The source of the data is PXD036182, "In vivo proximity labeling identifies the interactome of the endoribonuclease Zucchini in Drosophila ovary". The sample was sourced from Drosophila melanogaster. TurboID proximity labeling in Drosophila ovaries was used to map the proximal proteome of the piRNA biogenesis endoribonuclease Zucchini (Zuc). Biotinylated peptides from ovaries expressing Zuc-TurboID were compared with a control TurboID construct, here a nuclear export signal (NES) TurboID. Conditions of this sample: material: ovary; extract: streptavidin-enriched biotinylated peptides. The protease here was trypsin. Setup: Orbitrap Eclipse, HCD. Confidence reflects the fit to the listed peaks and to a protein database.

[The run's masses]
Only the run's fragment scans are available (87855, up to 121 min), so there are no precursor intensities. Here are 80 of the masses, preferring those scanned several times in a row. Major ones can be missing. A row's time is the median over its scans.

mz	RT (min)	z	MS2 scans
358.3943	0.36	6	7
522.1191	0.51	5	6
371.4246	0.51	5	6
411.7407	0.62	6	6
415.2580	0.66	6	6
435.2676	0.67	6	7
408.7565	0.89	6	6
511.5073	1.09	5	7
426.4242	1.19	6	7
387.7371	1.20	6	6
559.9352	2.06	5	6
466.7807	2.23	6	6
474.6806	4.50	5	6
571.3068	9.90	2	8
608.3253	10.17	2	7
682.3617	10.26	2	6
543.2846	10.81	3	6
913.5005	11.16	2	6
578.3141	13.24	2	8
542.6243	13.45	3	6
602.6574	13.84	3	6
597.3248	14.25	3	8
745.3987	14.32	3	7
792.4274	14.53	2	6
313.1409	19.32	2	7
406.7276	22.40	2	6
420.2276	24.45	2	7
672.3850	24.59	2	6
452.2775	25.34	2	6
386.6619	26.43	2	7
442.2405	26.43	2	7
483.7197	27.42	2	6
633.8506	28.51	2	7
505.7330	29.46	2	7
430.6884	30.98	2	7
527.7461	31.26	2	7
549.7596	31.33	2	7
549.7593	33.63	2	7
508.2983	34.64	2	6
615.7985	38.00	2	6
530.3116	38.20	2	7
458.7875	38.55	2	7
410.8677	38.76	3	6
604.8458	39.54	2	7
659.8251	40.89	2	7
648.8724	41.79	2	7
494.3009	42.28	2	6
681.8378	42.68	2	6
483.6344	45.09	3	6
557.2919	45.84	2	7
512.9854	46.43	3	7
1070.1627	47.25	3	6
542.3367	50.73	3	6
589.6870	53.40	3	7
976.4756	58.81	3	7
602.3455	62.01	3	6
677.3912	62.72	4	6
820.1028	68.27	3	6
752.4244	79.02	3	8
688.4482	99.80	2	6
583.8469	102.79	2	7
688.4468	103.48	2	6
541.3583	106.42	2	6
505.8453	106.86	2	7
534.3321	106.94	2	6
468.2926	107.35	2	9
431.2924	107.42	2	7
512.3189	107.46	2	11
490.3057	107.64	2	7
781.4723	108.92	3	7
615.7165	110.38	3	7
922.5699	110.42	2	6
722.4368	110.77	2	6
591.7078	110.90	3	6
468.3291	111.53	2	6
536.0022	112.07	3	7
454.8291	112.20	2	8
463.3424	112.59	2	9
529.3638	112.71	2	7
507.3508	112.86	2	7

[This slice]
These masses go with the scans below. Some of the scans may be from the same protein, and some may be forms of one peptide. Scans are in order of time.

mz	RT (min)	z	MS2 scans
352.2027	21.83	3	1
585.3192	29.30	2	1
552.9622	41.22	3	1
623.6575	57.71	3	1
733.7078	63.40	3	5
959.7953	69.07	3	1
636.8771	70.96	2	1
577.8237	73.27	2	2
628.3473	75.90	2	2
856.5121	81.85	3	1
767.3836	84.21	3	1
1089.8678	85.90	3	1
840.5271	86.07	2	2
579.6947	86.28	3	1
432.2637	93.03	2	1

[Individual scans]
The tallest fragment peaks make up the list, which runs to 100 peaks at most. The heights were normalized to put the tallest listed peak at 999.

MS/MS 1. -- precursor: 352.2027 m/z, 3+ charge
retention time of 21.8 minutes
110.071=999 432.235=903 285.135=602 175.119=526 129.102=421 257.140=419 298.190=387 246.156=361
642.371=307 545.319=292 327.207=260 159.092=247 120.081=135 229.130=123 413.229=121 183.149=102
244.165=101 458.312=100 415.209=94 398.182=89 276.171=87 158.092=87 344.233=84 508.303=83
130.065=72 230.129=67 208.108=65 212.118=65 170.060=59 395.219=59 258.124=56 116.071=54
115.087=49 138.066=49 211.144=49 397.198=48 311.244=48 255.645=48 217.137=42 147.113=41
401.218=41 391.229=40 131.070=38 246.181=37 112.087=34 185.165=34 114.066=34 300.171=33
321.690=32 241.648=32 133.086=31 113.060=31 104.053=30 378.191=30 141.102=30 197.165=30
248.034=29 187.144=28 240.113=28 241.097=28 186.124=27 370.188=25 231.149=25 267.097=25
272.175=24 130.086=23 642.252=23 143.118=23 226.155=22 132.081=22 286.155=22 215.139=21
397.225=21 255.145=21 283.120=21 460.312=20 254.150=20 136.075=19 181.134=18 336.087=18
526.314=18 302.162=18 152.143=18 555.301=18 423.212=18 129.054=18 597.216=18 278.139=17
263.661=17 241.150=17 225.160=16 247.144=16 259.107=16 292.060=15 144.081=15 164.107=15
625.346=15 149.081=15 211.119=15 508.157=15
Matches:
1) HFKPLWAR | 99%
Source protein: Ubiquitin-fold modifier-conjugating enzyme 1 (Ufc1, Q7K1Z5)
Annotation: 175.119 [y_1]; 246.156 [y_2]; 432.235 [y_3]; 545.319 [y_4]; 642.371 [y_5]; 321.690 [y_5++]; 285.135 [b_2]; 413.229 [b_3]; 255.645 [b_4++]; 158.092 [y_1-NH3]; 229.130 [y_2-NH3]; 415.209 [y_3-NH3]; 208.108 [y_3-NH3++]; 625.346 [y_5-NH3]; 395.219 [b_3-H2O]; 257.140 [a_2]; 183.149 [internal-PL-CO]; 211.144 [internal-PL]; 226.155 [internal-KP]; 230.129 [internal-WA-CO]; 258.124 [internal-WA]; 272.175 [internal-LW-CO]; 276.171 [internal-FK]; 300.171 [internal-LW]; 397.225 [internal-PLW]; 110.071 [immonium H]; 112.087 [immonium R-NH3]; 120.081 [immonium F]; 159.092 [immonium W]

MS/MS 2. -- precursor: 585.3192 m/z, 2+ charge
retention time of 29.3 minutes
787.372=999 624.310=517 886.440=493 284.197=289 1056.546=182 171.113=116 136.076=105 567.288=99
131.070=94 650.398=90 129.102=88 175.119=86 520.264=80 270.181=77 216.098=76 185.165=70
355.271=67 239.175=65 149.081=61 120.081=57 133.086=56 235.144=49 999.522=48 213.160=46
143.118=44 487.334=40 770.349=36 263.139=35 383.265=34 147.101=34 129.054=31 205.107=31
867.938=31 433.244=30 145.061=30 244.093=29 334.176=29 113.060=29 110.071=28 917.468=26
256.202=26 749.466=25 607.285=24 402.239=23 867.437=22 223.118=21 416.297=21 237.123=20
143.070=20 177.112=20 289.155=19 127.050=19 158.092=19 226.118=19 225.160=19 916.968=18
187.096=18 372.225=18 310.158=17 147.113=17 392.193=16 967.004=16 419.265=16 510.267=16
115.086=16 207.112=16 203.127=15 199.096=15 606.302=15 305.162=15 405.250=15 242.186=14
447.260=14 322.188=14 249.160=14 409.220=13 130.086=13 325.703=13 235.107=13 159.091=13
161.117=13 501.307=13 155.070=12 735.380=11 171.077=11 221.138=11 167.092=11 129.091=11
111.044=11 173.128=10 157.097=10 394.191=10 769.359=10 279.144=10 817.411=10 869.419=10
Matches:
1) IGIVYGGTSFR | 99%
Source protein: ATP-dependent RNA helicase vasa (vas, P09052)
Annotation: 175.119 [y_1]; 322.188 [y_2]; 409.220 [y_3]; 510.267 [y_4]; 567.288 [y_5]; 624.310 [y_6]; 787.372 [y_7]; 394.191 [y_7++]; 886.440 [y_8]; 999.522 [y_9]; 1056.546 [y_10]; 171.113 [b_2]; 284.197 [b_3]; 383.265 [b_4]; 158.092 [y_1-NH3]; 305.162 [y_2-NH3]; 392.193 [y_3-NH3]; 606.302 [y_6-H2O]; 607.285 [y_6-NH3]; 769.359 [y_7-H2O]; 770.349 [y_7-NH3]; 869.419 [y_8-NH3]; 520.264 [y_10-NH3++]; 143.118 [a_2]; 256.202 [a_3]; 355.271 [a_4]; 185.165 [internal-IV-CO]; 207.112 [internal-SF-CO]; 213.160 [internal-IV]; 216.098 [internal-GGT]; 235.107 [internal-SF]; 235.144 [internal-VY-CO]; 263.139 [internal-VY]; 270.181 [internal-GIV]; 433.244 [internal-GIVY]; 120.081 [immonium F]; 136.076 [immonium Y]

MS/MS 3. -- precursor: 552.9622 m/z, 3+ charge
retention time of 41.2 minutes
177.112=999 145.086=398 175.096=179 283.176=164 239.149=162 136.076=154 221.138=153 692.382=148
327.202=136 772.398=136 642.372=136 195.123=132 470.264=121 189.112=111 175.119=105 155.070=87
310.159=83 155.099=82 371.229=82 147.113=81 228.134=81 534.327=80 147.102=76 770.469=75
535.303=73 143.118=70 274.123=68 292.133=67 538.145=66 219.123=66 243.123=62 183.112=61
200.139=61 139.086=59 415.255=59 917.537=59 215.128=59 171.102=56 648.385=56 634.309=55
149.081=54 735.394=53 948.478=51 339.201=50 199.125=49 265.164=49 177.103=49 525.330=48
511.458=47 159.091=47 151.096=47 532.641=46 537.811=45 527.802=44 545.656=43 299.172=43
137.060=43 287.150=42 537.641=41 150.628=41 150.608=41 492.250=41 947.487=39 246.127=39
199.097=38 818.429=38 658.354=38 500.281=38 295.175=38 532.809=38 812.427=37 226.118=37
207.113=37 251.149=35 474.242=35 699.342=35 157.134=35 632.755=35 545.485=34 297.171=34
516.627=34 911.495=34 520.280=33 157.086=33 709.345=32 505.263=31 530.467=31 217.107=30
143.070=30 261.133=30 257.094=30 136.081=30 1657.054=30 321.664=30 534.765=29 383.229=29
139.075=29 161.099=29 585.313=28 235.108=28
Matches:
1) IC[Carbamidomethyl]LTDHFKPLWAR | 90%
Source protein: Ubiquitin-fold modifier-conjugating enzyme 1 (Ufc1, Q7K1Z5)
Annotation: 175.119 [y_1]; 642.372 [y_5]; 770.469 [y_6]; 917.537 [y_7]; 527.802 [y_8++]; 585.313 [y_9++]; 692.382 [y_11++]; 772.398 [y_12++]; 274.123 [b_2]; 246.127 [a_2]; 159.091 [immonium W]

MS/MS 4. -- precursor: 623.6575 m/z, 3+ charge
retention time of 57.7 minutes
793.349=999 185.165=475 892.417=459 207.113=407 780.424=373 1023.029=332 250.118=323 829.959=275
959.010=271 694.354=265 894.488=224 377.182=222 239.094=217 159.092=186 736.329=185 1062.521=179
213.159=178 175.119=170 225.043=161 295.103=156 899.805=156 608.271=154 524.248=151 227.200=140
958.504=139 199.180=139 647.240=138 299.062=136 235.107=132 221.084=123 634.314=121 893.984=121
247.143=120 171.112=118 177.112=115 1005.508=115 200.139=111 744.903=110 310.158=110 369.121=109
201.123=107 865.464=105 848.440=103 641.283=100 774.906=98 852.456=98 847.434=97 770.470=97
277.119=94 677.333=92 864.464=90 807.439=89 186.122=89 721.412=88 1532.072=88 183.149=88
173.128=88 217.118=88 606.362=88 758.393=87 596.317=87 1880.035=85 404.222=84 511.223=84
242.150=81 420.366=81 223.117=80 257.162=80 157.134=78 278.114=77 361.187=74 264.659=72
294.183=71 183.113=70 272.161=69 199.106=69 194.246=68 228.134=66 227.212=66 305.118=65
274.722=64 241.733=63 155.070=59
Matches:
1) NYVFVAIGIVGGAC[Carbamidomethyl]SDVK | 99%
Source protein: ATP-dependent RNA helicase vasa (vas, P09052)
Annotation: 608.271 [y_5]; 736.329 [y_7]; 793.349 [y_8]; 892.417 [y_9]; 1005.508 [y_10]; 1062.521 [y_11]; 278.114 [b_2]; 377.182 [b_3]; 524.248 [b_4]; 694.354 [b_6]; 807.439 [b_7]; 864.464 [b_8]; 677.333 [b_6-NH3]; 847.434 [b_8-NH3]; 250.118 [a_2]; 242.150 [internal-AIG]; 848.440 [b_8-NH3 M+1]

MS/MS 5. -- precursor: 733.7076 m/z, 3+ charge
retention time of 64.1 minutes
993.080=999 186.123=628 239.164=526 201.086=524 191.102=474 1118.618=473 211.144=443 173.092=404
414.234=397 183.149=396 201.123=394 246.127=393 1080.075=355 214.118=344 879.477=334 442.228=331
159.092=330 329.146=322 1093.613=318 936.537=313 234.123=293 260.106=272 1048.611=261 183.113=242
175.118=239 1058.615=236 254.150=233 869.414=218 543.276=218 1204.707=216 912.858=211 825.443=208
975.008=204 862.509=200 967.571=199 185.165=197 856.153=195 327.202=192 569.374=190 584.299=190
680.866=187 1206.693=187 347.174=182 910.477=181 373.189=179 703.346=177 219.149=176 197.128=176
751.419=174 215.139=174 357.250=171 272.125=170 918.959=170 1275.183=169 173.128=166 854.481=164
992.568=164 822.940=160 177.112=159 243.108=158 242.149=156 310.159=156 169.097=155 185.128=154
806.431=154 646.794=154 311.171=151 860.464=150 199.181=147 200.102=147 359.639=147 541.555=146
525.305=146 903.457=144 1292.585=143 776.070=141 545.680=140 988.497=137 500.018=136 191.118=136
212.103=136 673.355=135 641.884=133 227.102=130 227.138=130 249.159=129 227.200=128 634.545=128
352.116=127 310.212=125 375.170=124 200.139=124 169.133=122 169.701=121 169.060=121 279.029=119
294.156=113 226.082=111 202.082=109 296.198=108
Matches: unassigned
Seems to contain ions of: NVIATRAQLIGDTIYLALPR [z=3] - 175.118 [y_1]; 214.118 [b_2]; 327.202 [b_3]; 569.374 [y_5]; 854.481 [b_8]; 967.571 [b_9]; 1118.618 [y_10]

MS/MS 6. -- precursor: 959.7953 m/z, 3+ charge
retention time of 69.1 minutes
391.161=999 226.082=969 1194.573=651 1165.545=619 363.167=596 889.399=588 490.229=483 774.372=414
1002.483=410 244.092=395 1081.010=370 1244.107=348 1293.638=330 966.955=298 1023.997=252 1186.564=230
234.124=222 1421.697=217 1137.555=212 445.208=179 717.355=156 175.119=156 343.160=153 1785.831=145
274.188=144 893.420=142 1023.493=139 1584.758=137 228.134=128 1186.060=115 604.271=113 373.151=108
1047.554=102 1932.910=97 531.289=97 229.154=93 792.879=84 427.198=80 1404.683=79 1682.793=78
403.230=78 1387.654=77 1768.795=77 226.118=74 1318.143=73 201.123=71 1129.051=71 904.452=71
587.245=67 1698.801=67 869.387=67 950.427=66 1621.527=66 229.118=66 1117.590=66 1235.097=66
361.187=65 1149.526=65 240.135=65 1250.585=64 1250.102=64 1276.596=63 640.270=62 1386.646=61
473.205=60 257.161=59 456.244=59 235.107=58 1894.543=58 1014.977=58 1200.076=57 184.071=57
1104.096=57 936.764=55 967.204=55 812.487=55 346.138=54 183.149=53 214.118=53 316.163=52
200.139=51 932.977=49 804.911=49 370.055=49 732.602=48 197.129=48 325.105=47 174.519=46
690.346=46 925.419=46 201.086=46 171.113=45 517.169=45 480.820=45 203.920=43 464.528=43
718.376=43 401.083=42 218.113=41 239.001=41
Matches:
1) [Acetyl]-SNFVNLDIFSNYQKYIDNEQEVR | 99%
Source protein: Translin (trsn, Q7JVK6)
Annotation: 175.119 [y_1]; 274.188 [y_2]; 403.230 [y_3]; 531.289 [y_4]; 774.372 [y_6]; 889.399 [y_7]; 445.208 [y_7++]; 1002.483 [y_8]; 1165.545 [y_9]; 1293.638 [y_10]; 1421.697 [y_11]; 792.879 [y_12++]; 1698.801 [y_13]; 1785.831 [y_14]; 893.420 [y_14++]; 1932.910 [y_15]; 966.955 [y_15++]; 1023.493 [y_16++]; 1081.010 [y_17++]; 1137.555 [y_18++]; 1194.573 [y_19++]; 1244.107 [y_20++]; 244.092 [b_2]; 391.161 [b_3]; 490.229 [b_4]; 604.271 [b_5]; 717.355 [b_6]; 257.161 [y_2-NH3]; 1404.683 [y_11-NH3]; 1768.795 [y_14-NH3]; 1014.977 [y_16-NH3++]; 1129.051 [y_18-NH3++]; 1186.060 [y_19-NH3++]; 1235.097 [y_20-H2O++]; 226.082 [b_2-H2O]; 373.151 [b_3-H2O]; 473.205 [b_4-NH3]; 587.245 [b_5-NH3]; 363.167 [a_3]; 200.139 [internal-NL-CO]; 201.123 [internal-LD-CO]; 214.118 [internal-VN]; 228.134 [internal-NL]; 229.118 [internal-LD]; 235.107 [internal-FS]; 343.160 [internal-NLD]; 361.187 [internal-NFV]; 456.244 [internal-NLDI]; 1023.997 [y_16++ M+1]; 1186.564 [y_19-NH3++ M+1]

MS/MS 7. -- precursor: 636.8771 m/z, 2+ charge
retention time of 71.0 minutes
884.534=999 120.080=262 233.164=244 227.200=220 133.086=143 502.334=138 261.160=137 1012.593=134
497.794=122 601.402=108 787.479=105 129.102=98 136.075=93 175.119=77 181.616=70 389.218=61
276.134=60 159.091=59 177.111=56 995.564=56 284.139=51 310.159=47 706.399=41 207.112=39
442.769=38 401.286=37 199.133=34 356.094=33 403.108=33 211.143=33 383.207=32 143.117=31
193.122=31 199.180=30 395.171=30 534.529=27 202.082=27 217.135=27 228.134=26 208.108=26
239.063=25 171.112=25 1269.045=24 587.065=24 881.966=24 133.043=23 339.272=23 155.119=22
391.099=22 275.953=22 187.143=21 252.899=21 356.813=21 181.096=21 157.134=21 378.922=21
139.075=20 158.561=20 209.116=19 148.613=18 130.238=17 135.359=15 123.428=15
Matches:
1) LFQPWVTLLR | 99%
Source protein: E3 ubiquitin-protein ligase CBL (Cbl, Q9VSK2)
Annotation: 175.119 [y_1]; 401.286 [y_3]; 502.334 [y_4]; 601.402 [y_5]; 787.479 [y_6]; 884.534 [y_7]; 442.769 [y_7++]; 1012.593 [y_8]; 261.160 [b_2]; 389.218 [b_3]; 995.564 [y_8-NH3]; 497.794 [y_8-H2O++]; 233.164 [a_2]; 276.134 [internal-FQ]; 284.139 [internal-PW]; 383.207 [internal-PWV]; 120.080 [immonium F]; 159.091 [immonium W]

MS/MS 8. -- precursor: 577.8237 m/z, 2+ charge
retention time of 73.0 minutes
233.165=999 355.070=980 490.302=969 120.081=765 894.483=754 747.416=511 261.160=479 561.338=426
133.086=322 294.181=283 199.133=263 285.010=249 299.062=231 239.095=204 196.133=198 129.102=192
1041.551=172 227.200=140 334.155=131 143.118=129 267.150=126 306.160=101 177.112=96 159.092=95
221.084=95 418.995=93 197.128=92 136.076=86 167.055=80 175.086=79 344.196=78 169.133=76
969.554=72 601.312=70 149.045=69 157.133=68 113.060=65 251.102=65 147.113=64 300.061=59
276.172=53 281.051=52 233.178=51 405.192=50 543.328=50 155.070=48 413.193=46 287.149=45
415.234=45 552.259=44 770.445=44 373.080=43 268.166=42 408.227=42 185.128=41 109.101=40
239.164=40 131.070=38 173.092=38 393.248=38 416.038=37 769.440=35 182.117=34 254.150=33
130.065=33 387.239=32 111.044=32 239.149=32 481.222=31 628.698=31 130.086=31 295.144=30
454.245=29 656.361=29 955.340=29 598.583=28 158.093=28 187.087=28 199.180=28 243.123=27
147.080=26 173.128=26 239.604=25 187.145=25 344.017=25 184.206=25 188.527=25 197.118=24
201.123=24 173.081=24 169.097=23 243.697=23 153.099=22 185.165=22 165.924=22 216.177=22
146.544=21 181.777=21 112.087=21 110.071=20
Matches:
1) IFFWAPVFK | 99%
Source protein: Mitochondrial pyruvate carrier (Mpc2a, Q9VHB1)
Annotation: 147.113 [y_1]; 294.181 [y_2]; 393.248 [y_3]; 490.302 [y_4]; 561.338 [y_5]; 747.416 [y_6]; 894.483 [y_7]; 1041.551 [y_8]; 261.160 [b_2]; 408.227 [b_3]; 129.102 [y_1-H2O]; 130.086 [y_1-NH3]; 276.172 [y_2-H2O]; 233.165 [a_2]; 169.097 [internal-AP]; 169.133 [internal-PV-CO]; 197.128 [internal-PV]; 267.150 [internal-FF-CO]; 268.166 [internal-APV]; 295.144 [internal-FF]; 306.160 [internal-FW-CO]; 334.155 [internal-FW]; 344.196 [internal-PVF]; 405.192 [internal-FWA]; 415.234 [internal-APVF]; 454.245 [internal-WAPV]; 481.222 [internal-FFW]; 552.259 [internal-FFWA]; 120.081 [immonium F]; 159.092 [immonium W]

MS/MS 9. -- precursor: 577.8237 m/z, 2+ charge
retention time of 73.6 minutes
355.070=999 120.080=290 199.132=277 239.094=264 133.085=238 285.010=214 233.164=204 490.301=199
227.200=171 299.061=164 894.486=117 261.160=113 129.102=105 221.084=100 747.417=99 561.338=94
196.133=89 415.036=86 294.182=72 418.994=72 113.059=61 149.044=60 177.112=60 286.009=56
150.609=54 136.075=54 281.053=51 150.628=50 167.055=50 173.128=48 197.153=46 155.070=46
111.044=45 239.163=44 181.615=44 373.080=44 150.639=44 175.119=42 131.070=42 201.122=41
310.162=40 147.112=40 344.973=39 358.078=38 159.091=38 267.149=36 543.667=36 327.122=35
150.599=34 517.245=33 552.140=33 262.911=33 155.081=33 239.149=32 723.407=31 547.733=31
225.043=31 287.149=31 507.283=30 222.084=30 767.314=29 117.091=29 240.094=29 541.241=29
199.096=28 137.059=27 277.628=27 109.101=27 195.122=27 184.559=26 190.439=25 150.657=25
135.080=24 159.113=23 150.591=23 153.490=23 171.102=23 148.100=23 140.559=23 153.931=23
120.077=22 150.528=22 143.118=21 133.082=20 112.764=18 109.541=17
Same precursor as scan 8. The peaks in common include scan 8's b_2, y_1, y_2, y_4, y_5, y_6 and y_7.
Matches:
1) IFFWAPVFK | 90%
Source protein: Mitochondrial pyruvate carrier (Mpc2a, Q9VHB1)
Annotation: 147.112 [y_1]; 294.182 [y_2]; 490.301 [y_4]; 561.338 [y_5]; 747.417 [y_6]; 894.486 [y_7]; 261.160 [b_2]; 129.102 [y_1-H2O]; 233.164 [a_2]; 120.080 [immonium F]; 159.091 [immonium W]

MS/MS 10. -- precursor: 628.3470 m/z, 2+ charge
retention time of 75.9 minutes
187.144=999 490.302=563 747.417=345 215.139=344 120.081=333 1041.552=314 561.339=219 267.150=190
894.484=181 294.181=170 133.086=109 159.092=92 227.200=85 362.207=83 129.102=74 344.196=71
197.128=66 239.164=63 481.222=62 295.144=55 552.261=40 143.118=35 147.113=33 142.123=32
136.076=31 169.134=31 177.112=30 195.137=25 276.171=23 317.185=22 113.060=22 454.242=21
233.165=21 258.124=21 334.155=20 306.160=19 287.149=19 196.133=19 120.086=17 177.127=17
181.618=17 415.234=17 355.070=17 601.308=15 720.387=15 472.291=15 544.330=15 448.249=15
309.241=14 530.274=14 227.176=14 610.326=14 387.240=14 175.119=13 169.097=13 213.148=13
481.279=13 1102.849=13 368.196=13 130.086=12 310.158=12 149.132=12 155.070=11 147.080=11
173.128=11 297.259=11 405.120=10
Against scan 8, this peptide measures about 101.05 Da heavier. Shared peaks include scan 8's y_1, y_2, y_4, y_5, y_6, y_7 and y_8. Moved by the same mass: scan 8's b_2 to 362.207 (b_3 here).
Matches:
1) TIFFWAPVFK | 99%
Source protein: Mitochondrial pyruvate carrier (Mpc2a, Q9VHB1)
Annotation: 147.113 [y_1]; 294.181 [y_2]; 490.302 [y_4]; 561.339 [y_5]; 747.417 [y_6]; 894.484 [y_7]; 1041.552 [y_8]; 215.139 [b_2]; 362.207 [b_3]; 129.102 [y_1-H2O]; 130.086 [y_1-NH3]; 276.171 [y_2-H2O]; 472.291 [y_4-H2O]; 197.128 [b_2-H2O]; 344.196 [b_3-H2O]; 187.144 [a_2]; 169.097 [internal-AP]; 258.124 [internal-WA]; 267.150 [internal-FF-CO]; 295.144 [internal-FF]; 306.160 [internal-FW-CO]; 334.155 [internal-FW]; 415.234 [internal-APVF]; 454.242 [internal-WAPV]; 481.222 [internal-FFW]; 552.261 [internal-FFWA]; 120.081 [immonium F]; 159.092 [immonium W]

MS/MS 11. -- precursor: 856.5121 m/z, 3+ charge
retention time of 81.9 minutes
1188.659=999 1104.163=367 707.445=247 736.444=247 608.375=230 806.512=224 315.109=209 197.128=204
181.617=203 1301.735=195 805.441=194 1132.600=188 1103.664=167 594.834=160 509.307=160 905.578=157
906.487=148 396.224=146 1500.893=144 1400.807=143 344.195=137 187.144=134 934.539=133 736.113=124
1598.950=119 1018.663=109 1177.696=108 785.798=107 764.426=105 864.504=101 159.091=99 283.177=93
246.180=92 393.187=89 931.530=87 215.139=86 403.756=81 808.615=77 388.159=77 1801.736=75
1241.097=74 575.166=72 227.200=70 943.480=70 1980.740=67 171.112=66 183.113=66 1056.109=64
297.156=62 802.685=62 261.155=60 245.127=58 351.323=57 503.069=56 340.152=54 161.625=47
Matches:
1) ITFPGLQLVVVVLPGKTPVYAEVK | 90%
Source protein: Protein argonaute-1 (AGO1, Q32KD4)
Annotation: 246.180 [y_2]; 805.441 [y_7]; 906.487 [y_8]; 1188.659 [y_11]; 594.834 [y_11++]; 1301.735 [y_12]; 1400.807 [y_13]; 1598.950 [y_15]; 1103.664 [y_21++]; 736.113 [y_21+++]; 215.139 [b_2]; 197.128 [b_2-H2O]; 344.195 [b_3-H2O]; 187.144 [a_2]; 283.177 [internal-PGK]; 396.224 [internal-PGLQ]; 509.307 [internal-PGLQL]; 608.375 [internal-PGLQLV]; 736.444 [y_21+++ M+1]; 1104.163 [y_21++ M+1]

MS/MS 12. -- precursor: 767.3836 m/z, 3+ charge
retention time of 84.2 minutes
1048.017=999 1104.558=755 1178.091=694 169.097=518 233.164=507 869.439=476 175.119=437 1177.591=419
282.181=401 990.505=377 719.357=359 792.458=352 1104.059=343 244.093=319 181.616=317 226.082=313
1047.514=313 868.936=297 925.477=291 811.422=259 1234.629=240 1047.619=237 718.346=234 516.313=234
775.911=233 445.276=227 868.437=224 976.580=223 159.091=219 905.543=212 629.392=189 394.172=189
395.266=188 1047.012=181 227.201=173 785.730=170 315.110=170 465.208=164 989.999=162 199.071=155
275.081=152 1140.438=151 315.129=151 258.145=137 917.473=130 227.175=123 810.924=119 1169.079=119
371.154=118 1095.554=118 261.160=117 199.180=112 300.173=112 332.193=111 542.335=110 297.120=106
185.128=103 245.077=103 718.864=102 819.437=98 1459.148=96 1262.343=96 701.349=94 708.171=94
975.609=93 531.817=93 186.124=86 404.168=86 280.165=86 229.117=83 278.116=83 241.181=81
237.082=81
Matches:
1) GGC[Carbamidomethyl]VDSSYQWLAALYIALGQK | 90%
Source protein: Probable RNA 3'-terminal phosphate cyclase-like protein (Rtc1, P56175)
Annotation: 332.193 [y_3]; 445.276 [y_4]; 516.313 [y_5]; 629.392 [y_6]; 792.458 [y_7]; 905.543 [y_8]; 976.580 [y_9]; 1047.619 [y_10]; 275.081 [b_3]; 1140.438 [b_10]; 258.145 [y_2-NH3]; 159.091 [immonium W]

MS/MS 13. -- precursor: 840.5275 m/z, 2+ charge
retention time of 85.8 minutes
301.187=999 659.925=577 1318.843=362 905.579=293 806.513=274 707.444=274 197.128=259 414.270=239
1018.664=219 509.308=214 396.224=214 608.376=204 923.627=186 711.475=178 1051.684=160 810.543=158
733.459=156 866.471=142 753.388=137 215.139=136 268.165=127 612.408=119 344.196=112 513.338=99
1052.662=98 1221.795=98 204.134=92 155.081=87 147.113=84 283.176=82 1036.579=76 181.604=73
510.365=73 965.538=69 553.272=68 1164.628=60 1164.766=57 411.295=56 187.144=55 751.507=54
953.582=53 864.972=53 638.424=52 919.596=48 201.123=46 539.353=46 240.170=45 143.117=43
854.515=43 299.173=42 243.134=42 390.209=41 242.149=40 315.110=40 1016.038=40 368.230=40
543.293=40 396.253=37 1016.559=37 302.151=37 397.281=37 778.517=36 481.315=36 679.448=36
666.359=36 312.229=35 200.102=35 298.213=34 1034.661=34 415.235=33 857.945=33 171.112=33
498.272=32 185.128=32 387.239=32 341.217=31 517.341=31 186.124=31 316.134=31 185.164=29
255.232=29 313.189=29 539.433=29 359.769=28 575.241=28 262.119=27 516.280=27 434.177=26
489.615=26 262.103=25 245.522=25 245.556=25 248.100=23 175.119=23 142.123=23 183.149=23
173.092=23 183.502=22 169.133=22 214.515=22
Against scan 11, the neutral mass is about 887.47 Da lighter. Recurring here: scan 11's b_2. Shifted by that mass, divided by the ion's charge: scan 11's y_11 to 301.187 (y_3 here), y_12 to 414.270 (y_4 here), y_13 to 513.338 (y_5 here), y_15 to 711.475 (y_7 here), y_21++ to 659.925 (y_13++ here).
Matches:
1) ITFPGLQLVVVVLPGK | 99%
Source protein: Protein argonaute-1 (AGO1, Q32KD4)
Annotation: 147.113 [y_1]; 204.134 [y_2]; 301.187 [y_3]; 414.270 [y_4]; 513.338 [y_5]; 612.408 [y_6]; 711.475 [y_7]; 810.543 [y_8]; 923.627 [y_9]; 1051.684 [y_10]; 1164.766 [y_11]; 1221.795 [y_12]; 1318.843 [y_13]; 659.925 [y_13++]; 733.459 [y_14++]; 215.139 [b_2]; 516.280 [b_5]; 186.124 [y_2-H2O]; 283.176 [y_3-H2O]; 1034.661 [y_10-NH3]; 197.128 [b_2-H2O]; 344.196 [b_3-H2O]; 498.272 [b_5-H2O]; 187.144 [a_2]; 143.117 [internal-GL-CO]; 155.081 [internal-PG]; 171.112 [internal-GL]; 242.149 [internal-LQ]; 268.165 [internal-PGL]; 298.213 [internal-VVV]; 299.173 [internal-GLQ]; 302.151 [internal-FPG]; 312.229 [internal-LVV]; 341.217 [internal-QLV]; 396.224 [internal-PGLQ]; 397.281 [internal-VVVV]; 411.295 [internal-LVVV]; 415.235 [internal-FPGL]; 509.308 [internal-PGLQL]; 608.376 [internal-PGLQLV]

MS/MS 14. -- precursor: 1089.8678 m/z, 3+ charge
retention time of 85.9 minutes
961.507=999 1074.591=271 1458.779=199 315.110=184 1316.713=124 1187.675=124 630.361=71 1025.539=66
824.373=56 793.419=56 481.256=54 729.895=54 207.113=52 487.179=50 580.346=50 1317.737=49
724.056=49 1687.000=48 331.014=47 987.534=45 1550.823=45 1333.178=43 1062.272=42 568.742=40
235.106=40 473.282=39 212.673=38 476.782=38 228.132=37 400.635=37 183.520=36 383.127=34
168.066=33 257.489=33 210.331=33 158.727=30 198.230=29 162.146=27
Matches:
1) ESSNSYIQFSNEIFAYAEILPAYENVLR | 90%
Source protein: LD42035p (Dmel\CG5126, Q9VPY7)
Annotation: 630.361 [y_5]; 793.419 [y_6]; 961.507 [y_8]; 481.256 [y_8++]; 1074.591 [y_9]; 1187.675 [y_10]; 1316.713 [y_11]; 1550.823 [y_13]; 487.179 [b_5-H2O]; 207.113 [internal-FS-CO]; 235.106 [internal-FS]

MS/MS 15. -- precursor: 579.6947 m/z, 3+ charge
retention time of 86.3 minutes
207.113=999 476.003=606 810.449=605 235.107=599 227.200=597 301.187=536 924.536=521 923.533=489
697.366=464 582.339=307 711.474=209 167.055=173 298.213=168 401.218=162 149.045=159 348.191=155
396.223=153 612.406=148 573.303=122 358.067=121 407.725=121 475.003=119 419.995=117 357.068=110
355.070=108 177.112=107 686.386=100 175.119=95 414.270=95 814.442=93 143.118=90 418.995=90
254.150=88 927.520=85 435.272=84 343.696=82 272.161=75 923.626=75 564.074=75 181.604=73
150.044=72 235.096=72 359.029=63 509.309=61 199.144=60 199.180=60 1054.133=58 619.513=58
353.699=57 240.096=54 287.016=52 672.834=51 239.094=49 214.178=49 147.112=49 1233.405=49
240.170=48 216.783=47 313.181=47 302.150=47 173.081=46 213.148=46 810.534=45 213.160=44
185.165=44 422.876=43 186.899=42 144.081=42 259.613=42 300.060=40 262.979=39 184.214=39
Relative to scan 13, the neutral mass is about 57.02 Da heavier. Shared peaks include that scan's y_1, y_3, y_4, y_6, y_7, y_8 and y_9. Shifted by that mass: that scan's b_2 to 272.161, b_5 to 573.303.
Matches:
1) [Carbamidomethyl]-ITFPGLQLVVVVLPGK | 70%
Source protein: Protein argonaute-1 (AGO1, Q32KD4), if the peptide is right
Annotation: 147.112 [y_1]; 301.187 [y_3]; 414.270 [y_4]; 612.406 [y_6]; 711.474 [y_7]; 810.534 [y_8]; 923.626 [y_9]; 272.161 [b_2]; 573.303 [b_5]; 686.386 [b_6]; 814.442 [b_7]; 927.520 [b_8]; 254.150 [b_2-H2O]; 401.218 [b_3-H2O]; 143.118 [a_1]

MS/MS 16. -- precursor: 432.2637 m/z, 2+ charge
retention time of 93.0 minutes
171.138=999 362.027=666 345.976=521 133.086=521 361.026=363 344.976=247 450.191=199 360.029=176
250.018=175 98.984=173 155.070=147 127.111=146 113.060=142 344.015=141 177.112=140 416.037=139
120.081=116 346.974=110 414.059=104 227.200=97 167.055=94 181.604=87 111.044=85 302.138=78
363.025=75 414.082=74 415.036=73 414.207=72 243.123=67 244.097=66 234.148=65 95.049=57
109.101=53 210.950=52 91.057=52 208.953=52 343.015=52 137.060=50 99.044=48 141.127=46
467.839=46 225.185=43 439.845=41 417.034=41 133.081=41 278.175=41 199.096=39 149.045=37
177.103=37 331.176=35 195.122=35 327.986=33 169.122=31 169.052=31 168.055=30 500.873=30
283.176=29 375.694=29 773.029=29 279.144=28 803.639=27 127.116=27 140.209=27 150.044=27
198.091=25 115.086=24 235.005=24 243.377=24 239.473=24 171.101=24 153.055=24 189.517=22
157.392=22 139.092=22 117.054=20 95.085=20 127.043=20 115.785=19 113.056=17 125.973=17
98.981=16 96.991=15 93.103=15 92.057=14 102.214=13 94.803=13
Matches: not identified

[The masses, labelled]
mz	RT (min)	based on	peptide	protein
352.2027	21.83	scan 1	HFKPLWAR	Ufc1
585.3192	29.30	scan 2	IGIVYGGTSFR	vas
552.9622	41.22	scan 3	IC[Carbamidomethyl]LTDHFKPLWAR	Ufc1
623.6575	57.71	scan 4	NYVFVAIGIVGGAC[Carbamidomethyl]SDVK	vas
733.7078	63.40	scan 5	unknown	-
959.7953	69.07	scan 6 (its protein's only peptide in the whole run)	[Acetyl]-SNFVNLDIFSNYQKYIDNEQEVR	trsn (rests on one peptide)
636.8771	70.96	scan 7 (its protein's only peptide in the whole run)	LFQPWVTLLR	Cbl (rests on one peptide)
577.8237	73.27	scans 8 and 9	IFFWAPVFK	Mpc2a
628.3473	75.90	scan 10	TIFFWAPVFK	Mpc2a
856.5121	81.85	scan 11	ITFPGLQLVVVVLPGKTPVYAEVK	AGO1
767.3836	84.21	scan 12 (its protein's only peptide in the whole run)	GGC[Carbamidomethyl]VDSSYQWLAALYIALGQK	Rtc1 (rests on one peptide)
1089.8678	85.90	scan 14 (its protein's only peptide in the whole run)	ESSNSYIQFSNEIFAYAEILPAYENVLR	LD42035p (Q9VPY7) (rests on one peptide)
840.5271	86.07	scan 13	ITFPGLQLVVVVLPGK	AGO1
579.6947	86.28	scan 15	[Carbamidomethyl]-ITFPGLQLVVVVLPGK (uncertain)	AGO1, if the peptide is right
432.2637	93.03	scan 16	unknown	-

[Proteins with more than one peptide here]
- Scans 1 and 3: 2 peptides of Ubiquitin-fold modifier-conjugating enzyme 1 (Ufc1, Q7K1Z5). These scans cover residues 115-127 of its 164 residues.
- Scans 2 and 4: 2 peptides of ATP-dependent RNA helicase vasa (vas, P09052). These scans cover residues 349-359 and 449-466 of its 661 residues.
- Scans 8, 9 and 10: 2 peptides of Mitochondrial pyruvate carrier (Mpc2a, Q9VHB1). These scans cover residues 59-68 of its 154 residues.
- Scans 11 and 13: 2 peptides of Protein argonaute-1 (AGO1, Q32KD4). These scans cover residues 634-657 of its 984 residues. Scan 15 may belong here too.